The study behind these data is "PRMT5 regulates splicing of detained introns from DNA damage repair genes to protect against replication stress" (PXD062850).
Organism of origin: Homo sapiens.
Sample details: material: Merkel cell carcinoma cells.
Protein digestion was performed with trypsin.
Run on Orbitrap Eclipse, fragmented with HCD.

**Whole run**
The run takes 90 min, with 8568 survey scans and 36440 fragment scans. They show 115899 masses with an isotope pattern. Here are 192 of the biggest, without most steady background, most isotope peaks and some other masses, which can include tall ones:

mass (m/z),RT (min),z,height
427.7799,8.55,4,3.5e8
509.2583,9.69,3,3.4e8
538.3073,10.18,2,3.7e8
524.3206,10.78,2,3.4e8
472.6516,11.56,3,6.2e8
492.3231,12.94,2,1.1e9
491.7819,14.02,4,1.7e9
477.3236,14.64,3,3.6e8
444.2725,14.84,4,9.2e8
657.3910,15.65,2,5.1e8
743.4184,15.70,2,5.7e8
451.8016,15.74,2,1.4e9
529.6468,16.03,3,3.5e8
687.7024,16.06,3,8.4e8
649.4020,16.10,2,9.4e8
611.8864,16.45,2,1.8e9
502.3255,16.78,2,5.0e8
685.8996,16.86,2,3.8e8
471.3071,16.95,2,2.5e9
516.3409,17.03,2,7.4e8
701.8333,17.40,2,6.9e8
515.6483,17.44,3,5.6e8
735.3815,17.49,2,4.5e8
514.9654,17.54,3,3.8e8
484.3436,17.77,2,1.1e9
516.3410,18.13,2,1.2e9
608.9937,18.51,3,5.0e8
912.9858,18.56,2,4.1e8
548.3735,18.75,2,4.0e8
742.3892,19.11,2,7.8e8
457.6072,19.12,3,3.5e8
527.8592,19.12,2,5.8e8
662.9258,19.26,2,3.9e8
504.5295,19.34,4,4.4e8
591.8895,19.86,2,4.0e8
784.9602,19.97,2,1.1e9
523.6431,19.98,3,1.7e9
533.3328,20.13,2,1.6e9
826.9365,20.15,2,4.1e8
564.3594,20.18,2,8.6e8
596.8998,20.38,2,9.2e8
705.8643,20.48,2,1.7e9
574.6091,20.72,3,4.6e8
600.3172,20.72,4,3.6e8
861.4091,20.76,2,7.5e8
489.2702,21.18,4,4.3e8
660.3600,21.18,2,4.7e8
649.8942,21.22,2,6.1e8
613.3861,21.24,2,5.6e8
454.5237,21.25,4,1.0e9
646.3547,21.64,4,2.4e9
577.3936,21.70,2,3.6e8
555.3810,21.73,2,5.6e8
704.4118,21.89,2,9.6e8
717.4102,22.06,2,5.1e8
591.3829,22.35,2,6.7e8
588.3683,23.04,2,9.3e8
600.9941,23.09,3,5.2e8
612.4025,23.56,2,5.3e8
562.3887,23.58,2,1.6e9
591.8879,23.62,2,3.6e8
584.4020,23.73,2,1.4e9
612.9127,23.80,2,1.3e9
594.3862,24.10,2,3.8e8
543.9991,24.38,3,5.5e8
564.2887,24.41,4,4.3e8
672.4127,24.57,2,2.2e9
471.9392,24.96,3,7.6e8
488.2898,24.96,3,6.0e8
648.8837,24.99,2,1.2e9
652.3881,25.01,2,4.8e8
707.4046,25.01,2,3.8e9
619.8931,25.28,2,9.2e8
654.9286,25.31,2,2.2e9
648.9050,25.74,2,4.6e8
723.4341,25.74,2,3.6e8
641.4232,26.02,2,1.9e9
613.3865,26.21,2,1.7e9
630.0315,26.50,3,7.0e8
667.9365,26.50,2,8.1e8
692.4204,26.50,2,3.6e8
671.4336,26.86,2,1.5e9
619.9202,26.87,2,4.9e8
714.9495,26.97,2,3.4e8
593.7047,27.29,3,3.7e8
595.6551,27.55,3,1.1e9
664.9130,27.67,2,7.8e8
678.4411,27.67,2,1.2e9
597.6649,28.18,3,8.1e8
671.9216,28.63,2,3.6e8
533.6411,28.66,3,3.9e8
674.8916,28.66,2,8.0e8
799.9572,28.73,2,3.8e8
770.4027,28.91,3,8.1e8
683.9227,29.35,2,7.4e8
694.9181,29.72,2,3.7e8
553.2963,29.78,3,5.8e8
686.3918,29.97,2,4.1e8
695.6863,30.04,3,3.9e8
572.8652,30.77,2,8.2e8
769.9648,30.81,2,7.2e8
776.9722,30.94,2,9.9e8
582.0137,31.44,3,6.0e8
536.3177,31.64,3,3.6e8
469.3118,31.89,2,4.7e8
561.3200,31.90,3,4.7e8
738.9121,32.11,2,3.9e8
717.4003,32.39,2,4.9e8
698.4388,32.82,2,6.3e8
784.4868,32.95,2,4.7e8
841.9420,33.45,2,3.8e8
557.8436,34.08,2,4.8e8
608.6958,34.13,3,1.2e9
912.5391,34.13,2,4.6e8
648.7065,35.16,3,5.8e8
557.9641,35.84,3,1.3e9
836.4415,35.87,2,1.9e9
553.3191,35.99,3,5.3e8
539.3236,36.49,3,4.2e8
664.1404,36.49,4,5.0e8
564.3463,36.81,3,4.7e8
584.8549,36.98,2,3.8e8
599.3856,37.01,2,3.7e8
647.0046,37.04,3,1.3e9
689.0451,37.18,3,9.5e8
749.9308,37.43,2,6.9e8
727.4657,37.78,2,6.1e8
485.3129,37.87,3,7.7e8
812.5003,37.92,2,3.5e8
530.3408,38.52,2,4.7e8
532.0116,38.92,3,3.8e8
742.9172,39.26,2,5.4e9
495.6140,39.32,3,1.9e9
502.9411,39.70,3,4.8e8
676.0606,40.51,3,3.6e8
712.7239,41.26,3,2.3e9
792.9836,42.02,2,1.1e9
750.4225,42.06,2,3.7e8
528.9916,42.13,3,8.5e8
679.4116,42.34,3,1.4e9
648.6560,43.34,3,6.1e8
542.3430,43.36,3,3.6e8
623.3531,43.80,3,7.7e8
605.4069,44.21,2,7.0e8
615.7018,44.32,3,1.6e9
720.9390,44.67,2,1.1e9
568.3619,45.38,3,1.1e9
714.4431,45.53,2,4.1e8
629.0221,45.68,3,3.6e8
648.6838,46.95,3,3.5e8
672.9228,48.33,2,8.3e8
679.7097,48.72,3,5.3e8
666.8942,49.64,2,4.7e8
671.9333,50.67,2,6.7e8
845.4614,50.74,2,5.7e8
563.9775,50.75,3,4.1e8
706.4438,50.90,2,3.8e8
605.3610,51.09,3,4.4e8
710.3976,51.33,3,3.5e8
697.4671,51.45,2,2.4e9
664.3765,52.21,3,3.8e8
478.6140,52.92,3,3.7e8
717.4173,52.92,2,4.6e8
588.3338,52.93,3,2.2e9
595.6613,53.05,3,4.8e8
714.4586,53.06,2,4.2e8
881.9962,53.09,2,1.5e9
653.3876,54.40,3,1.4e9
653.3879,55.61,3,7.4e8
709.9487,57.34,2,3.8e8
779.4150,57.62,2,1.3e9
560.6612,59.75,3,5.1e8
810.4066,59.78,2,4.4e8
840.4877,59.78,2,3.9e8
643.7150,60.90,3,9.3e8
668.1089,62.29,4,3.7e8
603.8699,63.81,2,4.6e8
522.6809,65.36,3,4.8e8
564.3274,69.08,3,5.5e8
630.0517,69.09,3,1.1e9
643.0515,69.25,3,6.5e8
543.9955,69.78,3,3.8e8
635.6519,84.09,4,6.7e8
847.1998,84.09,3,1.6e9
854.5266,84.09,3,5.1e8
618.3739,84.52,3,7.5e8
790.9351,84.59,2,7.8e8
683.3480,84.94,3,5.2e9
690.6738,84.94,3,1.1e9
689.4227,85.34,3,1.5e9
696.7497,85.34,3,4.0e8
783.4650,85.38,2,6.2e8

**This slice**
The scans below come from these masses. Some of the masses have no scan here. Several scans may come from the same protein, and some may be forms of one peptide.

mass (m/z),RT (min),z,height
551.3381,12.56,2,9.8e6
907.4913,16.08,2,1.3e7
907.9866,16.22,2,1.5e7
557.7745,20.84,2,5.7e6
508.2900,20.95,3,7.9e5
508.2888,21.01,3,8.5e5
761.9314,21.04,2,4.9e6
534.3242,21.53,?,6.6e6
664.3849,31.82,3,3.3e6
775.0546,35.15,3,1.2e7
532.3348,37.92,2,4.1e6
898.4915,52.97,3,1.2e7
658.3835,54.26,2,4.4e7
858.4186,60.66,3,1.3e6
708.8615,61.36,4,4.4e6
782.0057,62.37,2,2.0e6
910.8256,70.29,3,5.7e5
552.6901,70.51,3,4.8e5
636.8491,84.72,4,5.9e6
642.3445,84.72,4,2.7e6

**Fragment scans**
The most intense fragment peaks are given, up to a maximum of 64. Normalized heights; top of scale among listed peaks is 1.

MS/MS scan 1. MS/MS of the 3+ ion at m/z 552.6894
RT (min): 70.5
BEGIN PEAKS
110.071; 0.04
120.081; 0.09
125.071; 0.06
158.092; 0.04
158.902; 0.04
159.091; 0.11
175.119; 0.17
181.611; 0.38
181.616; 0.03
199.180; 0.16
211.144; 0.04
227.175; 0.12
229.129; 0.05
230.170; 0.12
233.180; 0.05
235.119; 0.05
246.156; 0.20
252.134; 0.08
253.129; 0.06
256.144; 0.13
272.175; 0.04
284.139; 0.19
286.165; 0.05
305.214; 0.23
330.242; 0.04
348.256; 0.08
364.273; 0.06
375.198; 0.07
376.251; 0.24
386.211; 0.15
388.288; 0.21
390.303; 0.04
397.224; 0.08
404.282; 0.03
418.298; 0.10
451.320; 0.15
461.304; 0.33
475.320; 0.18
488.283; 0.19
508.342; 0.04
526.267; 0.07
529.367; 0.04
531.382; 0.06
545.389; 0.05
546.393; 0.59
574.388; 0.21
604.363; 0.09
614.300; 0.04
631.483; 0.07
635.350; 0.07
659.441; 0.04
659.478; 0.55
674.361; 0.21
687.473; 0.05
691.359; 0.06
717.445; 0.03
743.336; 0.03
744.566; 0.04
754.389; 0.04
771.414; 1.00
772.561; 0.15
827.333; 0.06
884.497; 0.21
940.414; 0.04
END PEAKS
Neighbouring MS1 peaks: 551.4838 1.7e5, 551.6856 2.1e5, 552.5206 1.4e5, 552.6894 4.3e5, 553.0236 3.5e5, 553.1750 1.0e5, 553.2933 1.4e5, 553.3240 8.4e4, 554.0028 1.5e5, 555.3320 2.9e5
ID: LK(tmtpro)LLLPWLEAR 99%
From: Clathrin heavy chain 1 (CLTC, Q00610)
Interpreted peaks:
y1 175.12
y2 246.16
y3 375.20
y4 488.28
y5 674.36
y6 771.41
y6++ 386.21
y7 884.50
b2 546.39
b3 659.48
b3++ 330.24
b4 772.56
y1-NH3 158.09
y2-NH3 229.13
y6-NH3 754.39
b2-NH3 529.37
a3 631.48
a4 744.57
internal-LL-CO 199.18
internal-LP 211.14
internal-LL 227.18
internal-PW-CO 256.14
internal-PW 284.14
internal-LPW 397.22
internal-PWLE 526.27
W immonium 159.09
cleaved tag 305.21

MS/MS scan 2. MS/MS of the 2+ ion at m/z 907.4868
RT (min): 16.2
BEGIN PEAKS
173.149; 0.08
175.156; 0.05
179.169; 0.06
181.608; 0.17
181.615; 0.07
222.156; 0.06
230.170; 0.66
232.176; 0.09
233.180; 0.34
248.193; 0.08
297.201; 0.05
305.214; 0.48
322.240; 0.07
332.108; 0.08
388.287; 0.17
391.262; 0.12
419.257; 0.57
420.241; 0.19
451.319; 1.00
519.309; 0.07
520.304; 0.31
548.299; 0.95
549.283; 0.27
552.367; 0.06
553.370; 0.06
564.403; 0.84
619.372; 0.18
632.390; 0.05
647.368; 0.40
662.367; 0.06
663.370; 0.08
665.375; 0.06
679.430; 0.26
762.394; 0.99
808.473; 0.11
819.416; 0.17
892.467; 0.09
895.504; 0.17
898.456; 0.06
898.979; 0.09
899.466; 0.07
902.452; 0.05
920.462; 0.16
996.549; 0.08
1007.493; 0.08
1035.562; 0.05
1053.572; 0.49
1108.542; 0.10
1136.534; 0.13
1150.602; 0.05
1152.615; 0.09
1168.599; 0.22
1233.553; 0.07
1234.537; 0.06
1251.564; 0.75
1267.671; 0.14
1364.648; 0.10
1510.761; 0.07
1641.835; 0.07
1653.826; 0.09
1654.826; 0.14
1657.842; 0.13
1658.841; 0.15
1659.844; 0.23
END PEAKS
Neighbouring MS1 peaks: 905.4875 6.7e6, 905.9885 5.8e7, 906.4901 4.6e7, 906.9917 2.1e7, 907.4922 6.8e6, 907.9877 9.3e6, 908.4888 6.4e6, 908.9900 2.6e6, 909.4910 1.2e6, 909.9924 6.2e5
ID: (tmtpro)-NEVNGTSEDIK(tmtpro) 90%
From: Luc7-like protein 3 (LUC7L3, O95232)
Interpreted peaks:
y1 451.32
y2 564.40
y3 679.43
y4 808.47
y5 895.50
y6 996.55
y7 1053.57
b1 419.26
b2 548.30
b3 647.37
y7-H2O 1035.56
b6-NH3 902.45
b9-NH3 1233.55
a1 391.26
a2 520.30
a3 619.37
p-NH3++ 898.98
internal-SED 332.11
cleaved tag 305.21

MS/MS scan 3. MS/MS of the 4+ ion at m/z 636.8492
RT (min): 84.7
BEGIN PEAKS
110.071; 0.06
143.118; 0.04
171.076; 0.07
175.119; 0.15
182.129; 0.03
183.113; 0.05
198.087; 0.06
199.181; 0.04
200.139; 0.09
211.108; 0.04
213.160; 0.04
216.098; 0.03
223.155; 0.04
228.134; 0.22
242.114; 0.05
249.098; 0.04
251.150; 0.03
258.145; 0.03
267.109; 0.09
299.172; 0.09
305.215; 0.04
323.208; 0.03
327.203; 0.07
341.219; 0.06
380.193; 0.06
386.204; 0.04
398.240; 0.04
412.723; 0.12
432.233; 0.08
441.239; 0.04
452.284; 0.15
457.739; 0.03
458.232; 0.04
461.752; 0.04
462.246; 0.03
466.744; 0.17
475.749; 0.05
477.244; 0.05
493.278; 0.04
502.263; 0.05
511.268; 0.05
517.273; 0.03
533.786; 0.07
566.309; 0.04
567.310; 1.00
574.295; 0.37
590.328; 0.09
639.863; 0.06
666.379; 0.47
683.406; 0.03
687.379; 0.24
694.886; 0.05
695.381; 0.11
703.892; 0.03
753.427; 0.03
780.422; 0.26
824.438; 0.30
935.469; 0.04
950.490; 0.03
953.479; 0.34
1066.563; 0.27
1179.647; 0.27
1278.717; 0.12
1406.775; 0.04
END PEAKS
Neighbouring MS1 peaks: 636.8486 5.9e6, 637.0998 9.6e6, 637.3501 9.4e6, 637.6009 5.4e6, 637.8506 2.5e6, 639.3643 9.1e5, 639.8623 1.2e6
ID: (tmtpro)-FDVNTSAVQVLIEHIGNLDR 99%
From: Clathrin heavy chain 1 (CLTC, Q00610)
Interpreted peaks:
y1 175.12
y4 517.27
y5 574.30
y6 687.38
y7 824.44
y7++ 412.72
y8 953.48
y8++ 477.24
y9 1066.56
y9++ 533.79
y10 1179.65
y10++ 590.33
y11 1278.72
y11++ 639.86
y12 1406.78
y12++ 703.89
y13++ 753.43
b1 452.28
b2 567.31
b3 666.38
b4 780.42
y3-NH3 386.20
y8-H2O 935.47
y12-H2O++ 694.89
y12-NH3++ 695.38
b6-H2O 950.49
internal-NT-H2O 198.09
internal-VQ-CO 200.14
internal-VL 213.16
internal-NT 216.10
internal-HI-CO 223.16
internal-VQ 228.13
internal-EH-H2O 249.10
internal-HI 251.15
internal-SAV 258.15
internal-EH 267.11
internal-AVQ 299.17
internal-VQV 327.20
internal-QVL 341.22
internal-IEH 380.19
internal-AVQV 398.24
internal-LIEH 493.28
H immonium 110.07
cleaved tag 305.22

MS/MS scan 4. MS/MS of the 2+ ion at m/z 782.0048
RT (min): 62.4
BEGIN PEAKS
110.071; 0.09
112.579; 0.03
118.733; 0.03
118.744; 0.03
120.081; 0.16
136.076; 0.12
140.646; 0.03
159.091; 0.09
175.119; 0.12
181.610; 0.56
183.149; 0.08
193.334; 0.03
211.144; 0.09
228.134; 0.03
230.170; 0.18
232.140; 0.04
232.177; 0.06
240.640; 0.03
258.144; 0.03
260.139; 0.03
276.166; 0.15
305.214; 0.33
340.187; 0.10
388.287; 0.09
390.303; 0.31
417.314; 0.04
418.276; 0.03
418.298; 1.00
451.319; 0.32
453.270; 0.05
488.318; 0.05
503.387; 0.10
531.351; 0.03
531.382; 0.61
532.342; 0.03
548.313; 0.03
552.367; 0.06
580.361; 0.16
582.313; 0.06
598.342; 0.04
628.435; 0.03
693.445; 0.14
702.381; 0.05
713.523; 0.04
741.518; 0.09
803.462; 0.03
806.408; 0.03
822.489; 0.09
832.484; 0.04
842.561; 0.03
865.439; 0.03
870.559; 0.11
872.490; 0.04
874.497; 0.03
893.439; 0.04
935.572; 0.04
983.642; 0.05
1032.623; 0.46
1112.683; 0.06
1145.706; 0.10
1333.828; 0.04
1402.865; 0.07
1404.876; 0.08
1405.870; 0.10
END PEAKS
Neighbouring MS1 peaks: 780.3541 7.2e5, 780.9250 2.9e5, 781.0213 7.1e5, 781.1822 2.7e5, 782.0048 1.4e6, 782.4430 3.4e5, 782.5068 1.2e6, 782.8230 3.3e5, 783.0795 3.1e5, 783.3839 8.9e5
ID: (tmtpro)-LLPLELEK(tmtpro) 99%
From: Phenylalanine-4-hydroxylase (PAH, P00439)
Interpreted peaks:
y1 451.32
y2 580.36
y3 693.45
y4 822.49
y5 935.57
y6 1032.62
y7 1145.71
b1 418.30
b2 531.38
b3 628.44
b4 741.52
b5 870.56
b6 983.64
b7 1112.68
a1 390.30
a2 503.39
a4 713.52
a5 842.56
internal-LP-CO 183.15
internal-LP 211.14
internal-PLE 340.19
internal-LPLE 453.27
internal-PLELE 582.31
cleaved tag 305.21

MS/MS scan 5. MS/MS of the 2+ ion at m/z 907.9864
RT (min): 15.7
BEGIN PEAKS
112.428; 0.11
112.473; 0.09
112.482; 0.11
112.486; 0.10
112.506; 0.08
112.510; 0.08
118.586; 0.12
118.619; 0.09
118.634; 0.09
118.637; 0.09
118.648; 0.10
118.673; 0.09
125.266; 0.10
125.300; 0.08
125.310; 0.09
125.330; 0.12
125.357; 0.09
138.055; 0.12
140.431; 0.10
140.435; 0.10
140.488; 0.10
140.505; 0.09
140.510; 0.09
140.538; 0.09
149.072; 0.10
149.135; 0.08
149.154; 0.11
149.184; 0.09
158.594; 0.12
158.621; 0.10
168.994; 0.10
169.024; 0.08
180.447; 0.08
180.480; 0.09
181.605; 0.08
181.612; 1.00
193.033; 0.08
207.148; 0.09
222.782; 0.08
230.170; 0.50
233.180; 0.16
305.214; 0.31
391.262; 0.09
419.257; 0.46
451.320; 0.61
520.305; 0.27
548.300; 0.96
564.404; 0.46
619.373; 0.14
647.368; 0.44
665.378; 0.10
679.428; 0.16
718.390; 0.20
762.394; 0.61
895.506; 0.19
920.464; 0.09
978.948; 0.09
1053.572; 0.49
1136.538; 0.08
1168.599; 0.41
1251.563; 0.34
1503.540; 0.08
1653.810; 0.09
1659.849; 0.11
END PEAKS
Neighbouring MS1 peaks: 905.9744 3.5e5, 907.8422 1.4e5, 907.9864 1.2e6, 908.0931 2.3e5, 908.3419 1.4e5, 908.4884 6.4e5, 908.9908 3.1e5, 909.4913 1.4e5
Relative to scan 2, the neutral mass is about 1.00 Da heavier. Shared peaks include scan 2's b1, b2, b3, y1, y2, y3, y5 and y7.
ID: (tmtpro)-NEVN(deam)GTSEDIK(tmtpro) 99%
From: Luc7-like protein 3 (LUC7L3, O95232)
Interpreted peaks:
y1 451.32
y2 564.40
y3 679.43
y5 895.51
y7 1053.57
y8 1168.60
b1 419.26
b2 548.30
b3 647.37
b4 762.39
b6 920.46
b8 1136.54
b9 1251.56
a1 391.26
a2 520.31
a3 619.37
cleaved tag 305.21

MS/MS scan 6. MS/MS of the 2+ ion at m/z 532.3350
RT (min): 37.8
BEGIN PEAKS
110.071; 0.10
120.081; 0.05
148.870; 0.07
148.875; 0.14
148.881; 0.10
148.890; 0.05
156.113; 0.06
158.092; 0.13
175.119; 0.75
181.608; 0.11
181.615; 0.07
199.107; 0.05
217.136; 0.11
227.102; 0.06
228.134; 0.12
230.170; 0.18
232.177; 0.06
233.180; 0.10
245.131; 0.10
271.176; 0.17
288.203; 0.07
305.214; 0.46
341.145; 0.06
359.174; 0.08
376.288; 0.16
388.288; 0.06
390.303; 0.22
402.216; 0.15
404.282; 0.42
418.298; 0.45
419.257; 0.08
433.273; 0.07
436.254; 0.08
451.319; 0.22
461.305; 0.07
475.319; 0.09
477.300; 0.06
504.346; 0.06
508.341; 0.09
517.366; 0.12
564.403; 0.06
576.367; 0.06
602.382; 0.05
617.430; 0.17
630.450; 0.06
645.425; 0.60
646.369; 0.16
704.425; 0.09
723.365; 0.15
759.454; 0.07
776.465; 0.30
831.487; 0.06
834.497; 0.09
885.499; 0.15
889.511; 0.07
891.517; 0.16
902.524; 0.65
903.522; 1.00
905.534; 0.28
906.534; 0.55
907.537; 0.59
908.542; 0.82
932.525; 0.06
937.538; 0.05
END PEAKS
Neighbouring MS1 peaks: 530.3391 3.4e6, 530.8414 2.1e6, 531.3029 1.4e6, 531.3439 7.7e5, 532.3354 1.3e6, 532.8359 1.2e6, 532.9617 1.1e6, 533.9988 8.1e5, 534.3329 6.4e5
ID: (tmtpro)-LGGIMLR 95%
From: Glucocorticoid modulatory element-binding protein 1 (GMEB1, Q9Y692)
Interpreted peaks:
y1 175.12
y2 288.20
y6 646.37
b1 418.30
b2 475.32
b4 645.43
b5 776.47
y1-NH3 158.09
y2-NH3 271.18
y3-NH3 402.22
a1 390.30
a3 504.35
a4 617.43
internal-GGI 228.13
internal-GGIM 359.17
cleaved tag 305.21

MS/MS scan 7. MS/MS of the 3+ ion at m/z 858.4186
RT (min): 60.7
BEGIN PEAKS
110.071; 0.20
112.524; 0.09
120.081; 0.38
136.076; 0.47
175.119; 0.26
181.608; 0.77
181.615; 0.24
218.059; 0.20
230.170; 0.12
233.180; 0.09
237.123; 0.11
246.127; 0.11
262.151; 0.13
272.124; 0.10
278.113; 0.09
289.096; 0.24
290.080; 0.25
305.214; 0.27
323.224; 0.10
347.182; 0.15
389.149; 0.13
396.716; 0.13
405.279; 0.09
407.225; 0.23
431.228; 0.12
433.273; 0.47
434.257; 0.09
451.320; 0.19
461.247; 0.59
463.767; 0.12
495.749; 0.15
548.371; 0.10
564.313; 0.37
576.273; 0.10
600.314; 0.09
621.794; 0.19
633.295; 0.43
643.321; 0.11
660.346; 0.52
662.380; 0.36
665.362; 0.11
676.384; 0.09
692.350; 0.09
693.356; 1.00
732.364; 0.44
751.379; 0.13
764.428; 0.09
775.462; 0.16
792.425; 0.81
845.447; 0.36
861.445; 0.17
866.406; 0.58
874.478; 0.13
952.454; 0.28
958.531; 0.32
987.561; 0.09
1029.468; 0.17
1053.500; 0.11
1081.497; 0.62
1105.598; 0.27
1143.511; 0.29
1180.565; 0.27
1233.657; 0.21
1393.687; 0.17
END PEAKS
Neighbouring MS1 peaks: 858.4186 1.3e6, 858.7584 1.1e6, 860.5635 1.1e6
ID: (tmtpro)-QMEVC(cam)EVC(cam)GAFLIVGDAQSR 99%
From: Luc7-like protein 3 (LUC7L3, O95232)
Interpreted peaks:
y1 175.12
y2 262.15
y4 461.25
y5 576.27
y6 633.30
y7 732.36
y8 845.45
y9 958.53
y10 1105.60
y12 1233.66
y13 1393.69
b1 433.27
b2 564.31
b3 693.36
b4 792.43
b5 952.45
b6 1081.50
b7 1180.57
a1 405.28
a3 665.36
a4 764.43
a6 1053.50
internal-C(cam)G 218.06
internal-VGD 272.12
internal-C(cam)GA 289.10
internal-C(cam)E 290.08
internal-EVC(cam) 389.15
F immonium 120.08
cleaved tag 305.21

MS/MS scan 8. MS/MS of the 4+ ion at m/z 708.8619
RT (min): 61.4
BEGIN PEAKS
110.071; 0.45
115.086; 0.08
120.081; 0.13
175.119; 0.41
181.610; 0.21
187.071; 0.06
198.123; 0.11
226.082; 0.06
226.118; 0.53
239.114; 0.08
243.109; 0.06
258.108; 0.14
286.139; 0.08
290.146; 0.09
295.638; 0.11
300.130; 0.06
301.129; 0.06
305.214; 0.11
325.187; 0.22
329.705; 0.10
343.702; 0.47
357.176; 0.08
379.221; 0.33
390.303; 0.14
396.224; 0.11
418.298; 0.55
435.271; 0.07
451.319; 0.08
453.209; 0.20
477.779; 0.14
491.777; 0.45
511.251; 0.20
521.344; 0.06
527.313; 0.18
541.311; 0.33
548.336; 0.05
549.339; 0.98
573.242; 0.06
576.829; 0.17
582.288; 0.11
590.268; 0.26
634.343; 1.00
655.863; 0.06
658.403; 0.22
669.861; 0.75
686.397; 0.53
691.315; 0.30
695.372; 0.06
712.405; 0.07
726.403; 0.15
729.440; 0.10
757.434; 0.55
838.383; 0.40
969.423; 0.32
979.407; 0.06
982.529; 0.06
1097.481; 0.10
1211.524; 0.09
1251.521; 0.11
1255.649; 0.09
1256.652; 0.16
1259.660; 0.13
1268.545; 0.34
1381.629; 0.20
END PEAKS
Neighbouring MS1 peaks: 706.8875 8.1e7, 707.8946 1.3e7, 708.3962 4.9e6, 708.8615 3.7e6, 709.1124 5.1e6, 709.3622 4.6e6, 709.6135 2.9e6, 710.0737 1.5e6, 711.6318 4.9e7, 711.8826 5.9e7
ID: (tmtpro)-LMHAPQVADAILGNQMFTHYDR 99%
From: Clathrin heavy chain 1 (CLTC, Q00610)
Interpreted peaks:
y1 175.12
y2 290.15
y3 453.21
y4 590.27
y4++ 295.64
y5 691.32
y6 838.38
y7 969.42
y8 1097.48
y9 1211.52
y10 1268.55
y11 1381.63
b1 418.30
b2 549.34
b3 686.40
b3++ 343.70
b4 757.43
b4++ 379.22
b6++ 491.78
b7++ 541.31
b8++ 576.83
b9++ 634.34
b10++ 669.86
b11++ 726.40
y4-NH3 573.24
y10-NH3 1251.52
a1 390.30
a2 521.34
a3 658.40
a4 729.44
internal-AD 187.07
internal-PQ-CO 198.12
internal-PQ 226.12
internal-TH 239.11
internal-NQ 243.11
internal-ADA 258.11
internal-VAD 286.14
internal-GNQ 300.13
internal-HY 301.13
internal-PQV 325.19
internal-VADA 357.18
internal-APQV 396.22
internal-PQVAD 511.25
internal-PQVADA 582.29
H immonium 110.07
F immonium 120.08
cleaved tag 305.21

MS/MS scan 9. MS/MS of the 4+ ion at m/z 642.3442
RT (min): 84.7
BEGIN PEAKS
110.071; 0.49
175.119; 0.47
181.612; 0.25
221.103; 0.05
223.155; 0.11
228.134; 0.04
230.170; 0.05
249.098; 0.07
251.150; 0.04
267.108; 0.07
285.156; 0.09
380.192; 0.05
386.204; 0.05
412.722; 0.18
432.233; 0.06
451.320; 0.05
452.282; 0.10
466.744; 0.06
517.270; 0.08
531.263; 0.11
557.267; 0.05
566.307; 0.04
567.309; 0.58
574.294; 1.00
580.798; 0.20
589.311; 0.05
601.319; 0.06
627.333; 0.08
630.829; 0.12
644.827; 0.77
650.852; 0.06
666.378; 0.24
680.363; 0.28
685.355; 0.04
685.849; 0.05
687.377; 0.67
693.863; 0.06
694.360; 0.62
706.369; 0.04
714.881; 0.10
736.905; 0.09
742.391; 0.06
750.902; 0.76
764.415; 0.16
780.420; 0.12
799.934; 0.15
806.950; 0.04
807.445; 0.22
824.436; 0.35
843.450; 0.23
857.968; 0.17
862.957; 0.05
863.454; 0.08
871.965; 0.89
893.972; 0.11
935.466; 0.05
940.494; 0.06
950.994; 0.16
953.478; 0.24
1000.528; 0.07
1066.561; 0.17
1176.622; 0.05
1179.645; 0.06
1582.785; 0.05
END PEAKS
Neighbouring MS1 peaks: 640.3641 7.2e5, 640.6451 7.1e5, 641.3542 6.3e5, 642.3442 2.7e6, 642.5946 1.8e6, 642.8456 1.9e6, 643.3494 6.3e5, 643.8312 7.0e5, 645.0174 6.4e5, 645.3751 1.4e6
ID: no peptide assigned

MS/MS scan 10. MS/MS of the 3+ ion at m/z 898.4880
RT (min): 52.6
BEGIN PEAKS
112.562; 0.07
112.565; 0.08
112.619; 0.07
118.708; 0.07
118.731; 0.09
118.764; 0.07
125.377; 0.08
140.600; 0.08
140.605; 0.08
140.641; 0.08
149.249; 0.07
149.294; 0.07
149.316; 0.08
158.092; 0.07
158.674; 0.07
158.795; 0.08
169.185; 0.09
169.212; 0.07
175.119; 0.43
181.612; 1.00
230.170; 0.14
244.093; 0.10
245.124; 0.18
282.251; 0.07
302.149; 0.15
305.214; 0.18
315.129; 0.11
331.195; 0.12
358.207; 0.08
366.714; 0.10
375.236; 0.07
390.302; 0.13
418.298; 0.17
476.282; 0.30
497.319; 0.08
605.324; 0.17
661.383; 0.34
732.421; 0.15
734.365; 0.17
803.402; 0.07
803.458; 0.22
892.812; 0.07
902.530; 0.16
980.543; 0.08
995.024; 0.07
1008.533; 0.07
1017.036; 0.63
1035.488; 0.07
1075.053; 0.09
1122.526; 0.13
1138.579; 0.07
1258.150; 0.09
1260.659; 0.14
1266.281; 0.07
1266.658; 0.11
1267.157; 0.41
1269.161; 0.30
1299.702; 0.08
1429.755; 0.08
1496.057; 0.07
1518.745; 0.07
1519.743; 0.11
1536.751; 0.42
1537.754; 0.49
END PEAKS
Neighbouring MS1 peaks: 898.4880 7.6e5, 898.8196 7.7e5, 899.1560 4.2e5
ID: (tmtpro)-LQDAAVVRPGFLSTAEEETLSR 99%
From: Alpha-ketoglutarate-dependent dioxygenase alkB homolog 7, mitochondrial (ALKBH7, Q9BT30)
Interpreted peaks:
y1 175.12
y3 375.24
y4 476.28
y5 605.32
y6 734.37
y9 1035.49
y10 1122.53
y14 1536.75
y19++ 1017.04
y21++ 1138.58
b1 418.30
b3 661.38
b4 732.42
b5 803.46
b6 902.53
b16++ 980.54
y1-NH3 158.09
y2-NH3 245.12
y3-NH3 358.21
y14-H2O 1518.75
a1 390.30
p-NH3+++ 892.81
internal-QD 244.09
internal-PGF 302.15
internal-QDA 315.13
cleaved tag 305.21
y14-H2O isotope 1519.74
y14 isotope 1537.75

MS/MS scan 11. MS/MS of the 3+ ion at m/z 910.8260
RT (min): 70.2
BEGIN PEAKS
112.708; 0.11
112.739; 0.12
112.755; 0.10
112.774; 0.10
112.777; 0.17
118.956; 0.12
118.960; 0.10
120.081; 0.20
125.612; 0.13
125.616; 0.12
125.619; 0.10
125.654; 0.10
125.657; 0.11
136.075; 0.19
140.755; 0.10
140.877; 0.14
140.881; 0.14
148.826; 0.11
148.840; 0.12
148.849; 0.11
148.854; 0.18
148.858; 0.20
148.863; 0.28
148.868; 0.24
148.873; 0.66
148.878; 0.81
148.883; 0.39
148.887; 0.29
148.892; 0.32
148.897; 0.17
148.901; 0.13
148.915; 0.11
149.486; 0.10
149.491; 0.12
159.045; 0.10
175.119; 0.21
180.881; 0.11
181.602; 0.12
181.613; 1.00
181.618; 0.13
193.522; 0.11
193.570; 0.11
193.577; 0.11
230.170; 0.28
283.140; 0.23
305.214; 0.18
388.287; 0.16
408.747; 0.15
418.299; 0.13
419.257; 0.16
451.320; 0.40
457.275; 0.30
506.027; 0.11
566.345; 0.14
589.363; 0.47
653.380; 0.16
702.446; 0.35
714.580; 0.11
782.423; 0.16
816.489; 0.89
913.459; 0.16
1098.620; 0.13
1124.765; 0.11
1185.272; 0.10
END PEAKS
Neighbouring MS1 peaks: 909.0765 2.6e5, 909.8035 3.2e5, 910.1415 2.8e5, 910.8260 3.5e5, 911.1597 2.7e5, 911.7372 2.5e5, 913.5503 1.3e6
ID: (tmtpro)-NLGINPANIGFSTLTMESDK(tmtpro) 99%
From: Clathrin heavy chain 1 (CLTC, Q00610) (or a close relative)
Interpreted peaks:
y1 451.32
y2 566.35
y3 653.38
y4 782.42
y5 913.46
b1 419.26
b3 589.36
b4 702.45
b5 816.49
b8 1098.62
internal-NPA 283.14
F immonium 120.08
cleaved tag 305.21

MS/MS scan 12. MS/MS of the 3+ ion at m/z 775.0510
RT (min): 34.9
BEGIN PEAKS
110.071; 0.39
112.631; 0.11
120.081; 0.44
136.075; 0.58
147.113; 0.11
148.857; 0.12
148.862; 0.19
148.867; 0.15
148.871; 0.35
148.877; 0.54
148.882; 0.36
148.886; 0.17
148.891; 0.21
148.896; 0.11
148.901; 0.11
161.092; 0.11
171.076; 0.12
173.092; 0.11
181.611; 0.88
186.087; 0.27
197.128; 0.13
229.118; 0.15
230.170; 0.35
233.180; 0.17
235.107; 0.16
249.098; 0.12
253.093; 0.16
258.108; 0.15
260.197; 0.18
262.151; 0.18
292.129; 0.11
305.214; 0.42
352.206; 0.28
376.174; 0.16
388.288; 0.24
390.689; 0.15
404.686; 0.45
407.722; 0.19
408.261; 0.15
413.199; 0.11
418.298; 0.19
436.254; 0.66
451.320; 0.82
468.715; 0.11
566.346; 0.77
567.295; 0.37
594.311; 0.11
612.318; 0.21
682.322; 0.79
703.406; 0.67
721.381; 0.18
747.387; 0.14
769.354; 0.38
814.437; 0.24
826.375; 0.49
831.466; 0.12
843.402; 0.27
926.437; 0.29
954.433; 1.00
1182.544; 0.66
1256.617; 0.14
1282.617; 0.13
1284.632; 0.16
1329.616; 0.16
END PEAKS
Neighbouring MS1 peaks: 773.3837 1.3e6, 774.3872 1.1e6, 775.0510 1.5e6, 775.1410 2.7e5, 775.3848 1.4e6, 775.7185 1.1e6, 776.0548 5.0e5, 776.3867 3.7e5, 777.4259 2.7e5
ID: (tmtpro)-MMDSGQIDFYQHDK(tmtpro) 99%
From: Glucocorticoid modulatory element-binding protein 1 (GMEB1, Q9Y692)
Interpreted peaks:
y1 451.32
y2 566.35
y3 703.41
y3++ 352.21
y4 831.47
y7 1256.62
b1 436.25
b2 567.30
b3 682.32
b4 769.35
b5 826.38
b6 954.43
b8 1182.54
b9 1329.62
y4-NH3 814.44
y4-NH3++ 407.72
a1 408.26
a6 926.44
internal-GQ 186.09
internal-ID 229.12
internal-HD 253.09
internal-YQ 292.13
H immonium 110.07
F immonium 120.08
Y immonium 136.08
cleaved tag 305.21

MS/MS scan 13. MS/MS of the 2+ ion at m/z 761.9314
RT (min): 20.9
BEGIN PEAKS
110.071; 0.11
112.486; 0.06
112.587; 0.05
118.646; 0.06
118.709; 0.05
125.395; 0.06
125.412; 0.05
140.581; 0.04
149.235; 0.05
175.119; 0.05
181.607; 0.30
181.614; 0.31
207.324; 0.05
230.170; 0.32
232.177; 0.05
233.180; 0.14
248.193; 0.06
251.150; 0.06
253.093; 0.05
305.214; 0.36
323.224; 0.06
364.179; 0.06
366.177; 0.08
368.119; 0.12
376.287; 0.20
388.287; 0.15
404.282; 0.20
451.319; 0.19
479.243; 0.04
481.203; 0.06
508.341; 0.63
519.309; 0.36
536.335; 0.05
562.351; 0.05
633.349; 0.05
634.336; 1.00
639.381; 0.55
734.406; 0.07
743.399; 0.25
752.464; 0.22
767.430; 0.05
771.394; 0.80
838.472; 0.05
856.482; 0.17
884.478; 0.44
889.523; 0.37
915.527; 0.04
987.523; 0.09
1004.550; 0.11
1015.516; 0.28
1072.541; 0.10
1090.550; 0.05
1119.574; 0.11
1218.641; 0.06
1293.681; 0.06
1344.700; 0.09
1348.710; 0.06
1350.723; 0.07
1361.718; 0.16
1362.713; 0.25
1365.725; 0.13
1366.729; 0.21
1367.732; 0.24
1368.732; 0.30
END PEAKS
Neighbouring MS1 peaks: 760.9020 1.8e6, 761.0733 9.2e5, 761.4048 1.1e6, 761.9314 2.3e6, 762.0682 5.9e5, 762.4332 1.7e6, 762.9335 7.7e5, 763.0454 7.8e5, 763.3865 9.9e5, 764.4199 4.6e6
ID: (tmtpro)-VDDHLMGK(tmtpro) 99%
From: Luc7-like protein 3 (LUC7L3, O95232)
Interpreted peaks:
y1 451.32
y2 508.34
y3 639.38
y4 752.46
y5 889.52
y6 1004.55
y7 1119.57
b1 404.28
b2 519.31
b3 634.34
b4 771.39
b5 884.48
b6 1015.52
b7 1072.54
y6-NH3 987.52
a1 376.29
a4 743.40
a5 856.48
internal-HL 251.15
internal-DH 253.09
internal-DHL 366.18
internal-DDH 368.12
internal-DDHL 481.20
H immonium 110.07
cleaved tag 305.21

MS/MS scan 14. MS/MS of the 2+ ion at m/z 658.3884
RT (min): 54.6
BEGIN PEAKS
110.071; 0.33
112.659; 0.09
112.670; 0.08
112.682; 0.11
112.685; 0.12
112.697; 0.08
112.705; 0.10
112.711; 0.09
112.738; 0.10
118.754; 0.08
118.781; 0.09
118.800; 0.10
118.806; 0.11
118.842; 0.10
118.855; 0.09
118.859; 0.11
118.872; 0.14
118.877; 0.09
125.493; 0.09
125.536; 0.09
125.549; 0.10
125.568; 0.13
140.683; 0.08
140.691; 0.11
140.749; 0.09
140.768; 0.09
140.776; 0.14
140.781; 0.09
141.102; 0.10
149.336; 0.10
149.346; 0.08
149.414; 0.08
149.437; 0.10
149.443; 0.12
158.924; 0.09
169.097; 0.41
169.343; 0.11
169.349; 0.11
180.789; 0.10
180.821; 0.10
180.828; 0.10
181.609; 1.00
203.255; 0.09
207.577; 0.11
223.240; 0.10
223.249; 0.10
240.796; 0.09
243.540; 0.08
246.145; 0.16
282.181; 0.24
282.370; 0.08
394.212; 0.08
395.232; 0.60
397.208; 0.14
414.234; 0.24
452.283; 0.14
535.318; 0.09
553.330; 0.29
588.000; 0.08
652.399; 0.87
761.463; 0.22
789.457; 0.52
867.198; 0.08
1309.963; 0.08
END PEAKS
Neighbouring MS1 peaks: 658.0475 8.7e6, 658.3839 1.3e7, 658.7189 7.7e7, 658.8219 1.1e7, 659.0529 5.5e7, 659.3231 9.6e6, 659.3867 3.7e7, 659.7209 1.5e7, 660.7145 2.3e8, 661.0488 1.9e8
ID: (tmtpro)-FTVHIPALN 98%
From: Sorting nexin-15 (SNX15, Q9NRS6)
Interpreted peaks:
y2 246.15
y4 414.23
b1 452.28
b2 553.33
b3 652.40
b4 789.46
b4++ 395.23
y4-NH3 397.21
b2-H2O 535.32
a4 761.46
internal-IPA 282.18
H immonium 110.07

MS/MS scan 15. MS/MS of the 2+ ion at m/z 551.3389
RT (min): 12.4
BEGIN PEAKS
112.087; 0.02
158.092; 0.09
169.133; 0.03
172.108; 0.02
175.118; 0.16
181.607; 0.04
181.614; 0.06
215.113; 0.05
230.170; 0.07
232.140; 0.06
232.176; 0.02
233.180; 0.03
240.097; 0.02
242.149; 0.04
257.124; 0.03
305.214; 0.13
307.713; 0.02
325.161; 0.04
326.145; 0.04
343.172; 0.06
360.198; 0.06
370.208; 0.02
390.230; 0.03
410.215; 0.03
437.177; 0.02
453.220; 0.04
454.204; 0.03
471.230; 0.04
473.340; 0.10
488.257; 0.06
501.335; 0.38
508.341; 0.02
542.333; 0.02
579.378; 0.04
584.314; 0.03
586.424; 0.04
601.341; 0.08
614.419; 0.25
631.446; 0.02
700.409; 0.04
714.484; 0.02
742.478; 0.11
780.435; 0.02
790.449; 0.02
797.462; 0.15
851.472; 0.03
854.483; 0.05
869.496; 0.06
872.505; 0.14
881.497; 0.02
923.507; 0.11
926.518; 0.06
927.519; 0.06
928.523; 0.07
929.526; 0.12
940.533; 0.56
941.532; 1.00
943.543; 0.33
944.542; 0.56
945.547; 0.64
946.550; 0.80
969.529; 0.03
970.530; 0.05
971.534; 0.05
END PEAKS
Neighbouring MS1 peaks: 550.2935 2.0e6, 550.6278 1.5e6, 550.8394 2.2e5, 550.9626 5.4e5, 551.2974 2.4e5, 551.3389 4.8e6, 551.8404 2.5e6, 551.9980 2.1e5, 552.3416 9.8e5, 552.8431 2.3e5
ID: (tmtpro)-PVLQQGR 99%
From: Clathrin heavy chain 1 (CLTC, Q00610)
Interpreted peaks:
y1 175.12
y2 232.14
y3 360.20
y4 488.26
y5 601.34
y6 700.41
b2 501.34
b3 614.42
b4 742.48
y1-NH3 158.09
y2-NH3 215.11
y3-NH3 343.17
y4-NH3 471.23
y5-NH3 584.31
a2 473.34
a3 586.42
a4 714.48
p-H2O++ 542.33
internal-LQQ 370.21
R-NH3 immonium 112.09
cleaved tag 305.21

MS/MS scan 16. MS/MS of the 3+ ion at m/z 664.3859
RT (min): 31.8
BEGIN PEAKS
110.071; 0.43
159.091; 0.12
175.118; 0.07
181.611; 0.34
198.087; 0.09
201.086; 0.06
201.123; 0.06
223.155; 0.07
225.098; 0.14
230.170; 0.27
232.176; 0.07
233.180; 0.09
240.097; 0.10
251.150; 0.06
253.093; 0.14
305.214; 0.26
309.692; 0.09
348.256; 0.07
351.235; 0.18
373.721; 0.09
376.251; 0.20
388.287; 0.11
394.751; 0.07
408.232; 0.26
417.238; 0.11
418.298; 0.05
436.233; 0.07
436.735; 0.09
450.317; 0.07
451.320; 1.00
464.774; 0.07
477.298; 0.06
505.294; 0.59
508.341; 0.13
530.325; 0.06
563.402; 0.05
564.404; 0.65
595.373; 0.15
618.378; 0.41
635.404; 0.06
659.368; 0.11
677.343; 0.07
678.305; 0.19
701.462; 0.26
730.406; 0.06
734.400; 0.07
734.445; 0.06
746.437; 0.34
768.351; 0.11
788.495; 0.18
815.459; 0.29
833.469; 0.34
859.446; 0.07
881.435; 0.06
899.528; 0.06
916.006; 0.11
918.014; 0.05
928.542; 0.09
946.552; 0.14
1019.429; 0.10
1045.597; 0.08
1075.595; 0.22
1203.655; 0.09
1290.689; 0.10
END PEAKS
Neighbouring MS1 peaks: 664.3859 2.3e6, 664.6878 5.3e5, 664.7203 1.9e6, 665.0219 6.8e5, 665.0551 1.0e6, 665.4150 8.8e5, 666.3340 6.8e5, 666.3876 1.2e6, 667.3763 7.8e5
ID: (tmtpro)-AELQSLEQSHLK(tmtpro) 99%
From: RB1-inducible coiled-coil protein 1 (RB1CC1, Q8TDY2)
Interpreted peaks:
y1 451.32
y2 564.40
y3 701.46
y3++ 351.24
y4 788.50
y4++ 394.75
y6 1045.60
b1 376.25
b2 505.29
b3 618.38
b4 746.44
b5 833.47
b6 946.55
b7 1075.60
b8 1203.66
b9 1290.69
y5-NH3 899.53
b5-H2O 815.46
b6-H2O 928.54
a1 348.26
a2 477.30
internal-SL 201.12
internal-HL-CO 223.16
internal-SH 225.10
internal-HL 251.15
H immonium 110.07
cleaved tag 305.21

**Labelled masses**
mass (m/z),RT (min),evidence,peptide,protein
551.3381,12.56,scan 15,(tmtpro)-PVLQQGR,CLTC
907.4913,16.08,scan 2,(tmtpro)-NEVNGTSEDIK(tmtpro),LUC7L3
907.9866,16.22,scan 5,(tmtpro)-NEVN(deam)GTSEDIK(tmtpro),LUC7L3
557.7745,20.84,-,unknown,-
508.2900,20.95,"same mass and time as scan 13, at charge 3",(tmtpro)-VDDHLMGK(tmtpro),LUC7L3
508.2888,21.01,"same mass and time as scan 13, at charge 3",(tmtpro)-VDDHLMGK(tmtpro),LUC7L3
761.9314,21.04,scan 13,(tmtpro)-VDDHLMGK(tmtpro),LUC7L3
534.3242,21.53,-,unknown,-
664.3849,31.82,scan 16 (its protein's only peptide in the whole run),(tmtpro)-AELQSLEQSHLK(tmtpro),RB1CC1 (rests on one peptide)
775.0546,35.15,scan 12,(tmtpro)-MMDSGQIDFYQHDK(tmtpro),GMEB1
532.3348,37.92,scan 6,(tmtpro)-LGGIMLR,GMEB1
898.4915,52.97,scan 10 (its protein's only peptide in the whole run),(tmtpro)-LQDAAVVRPGFLSTAEEETLSR,ALKBH7 (rests on one peptide)
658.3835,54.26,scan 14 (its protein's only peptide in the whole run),(tmtpro)-FTVHIPALN,SNX15 (rests on one peptide)
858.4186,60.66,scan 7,(tmtpro)-QMEVC(cam)EVC(cam)GAFLIVGDAQSR,LUC7L3
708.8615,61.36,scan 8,(tmtpro)-LMHAPQVADAILGNQMFTHYDR,CLTC
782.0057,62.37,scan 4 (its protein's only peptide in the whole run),(tmtpro)-LLPLELEK(tmtpro),PAH (rests on one peptide)
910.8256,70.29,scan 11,(tmtpro)-NLGINPANIGFSTLTMESDK(tmtpro),CLTC (or a close relative)
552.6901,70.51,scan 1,LK(tmtpro)LLLPWLEAR,CLTC
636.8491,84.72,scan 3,(tmtpro)-FDVNTSAVQVLIEHIGNLDR,CLTC
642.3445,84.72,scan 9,unknown,-

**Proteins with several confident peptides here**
- Scans 1, 3, 8, 11 and 15: 5 peptides of Clathrin heavy chain 1 (CLTC, Q00610). These scans cover residues 17-36, 438-444, 589-610, 855-865 and 1075-1094 of its 1675 residues. 1 of the peptides could also come from a close relative.
- Scans 2, 5, 7 and 13: 3 peptides of Luc7-like protein 3 (LUC7L3, O95232). These scans cover residues 188-215 and 414-424 of its 432 residues.
- Scans 6 and 12: 2 peptides of Glucocorticoid modulatory element-binding protein 1 (GMEB1, Q9Y692). These scans cover residues 151-157 and 159-172 of its 573 residues.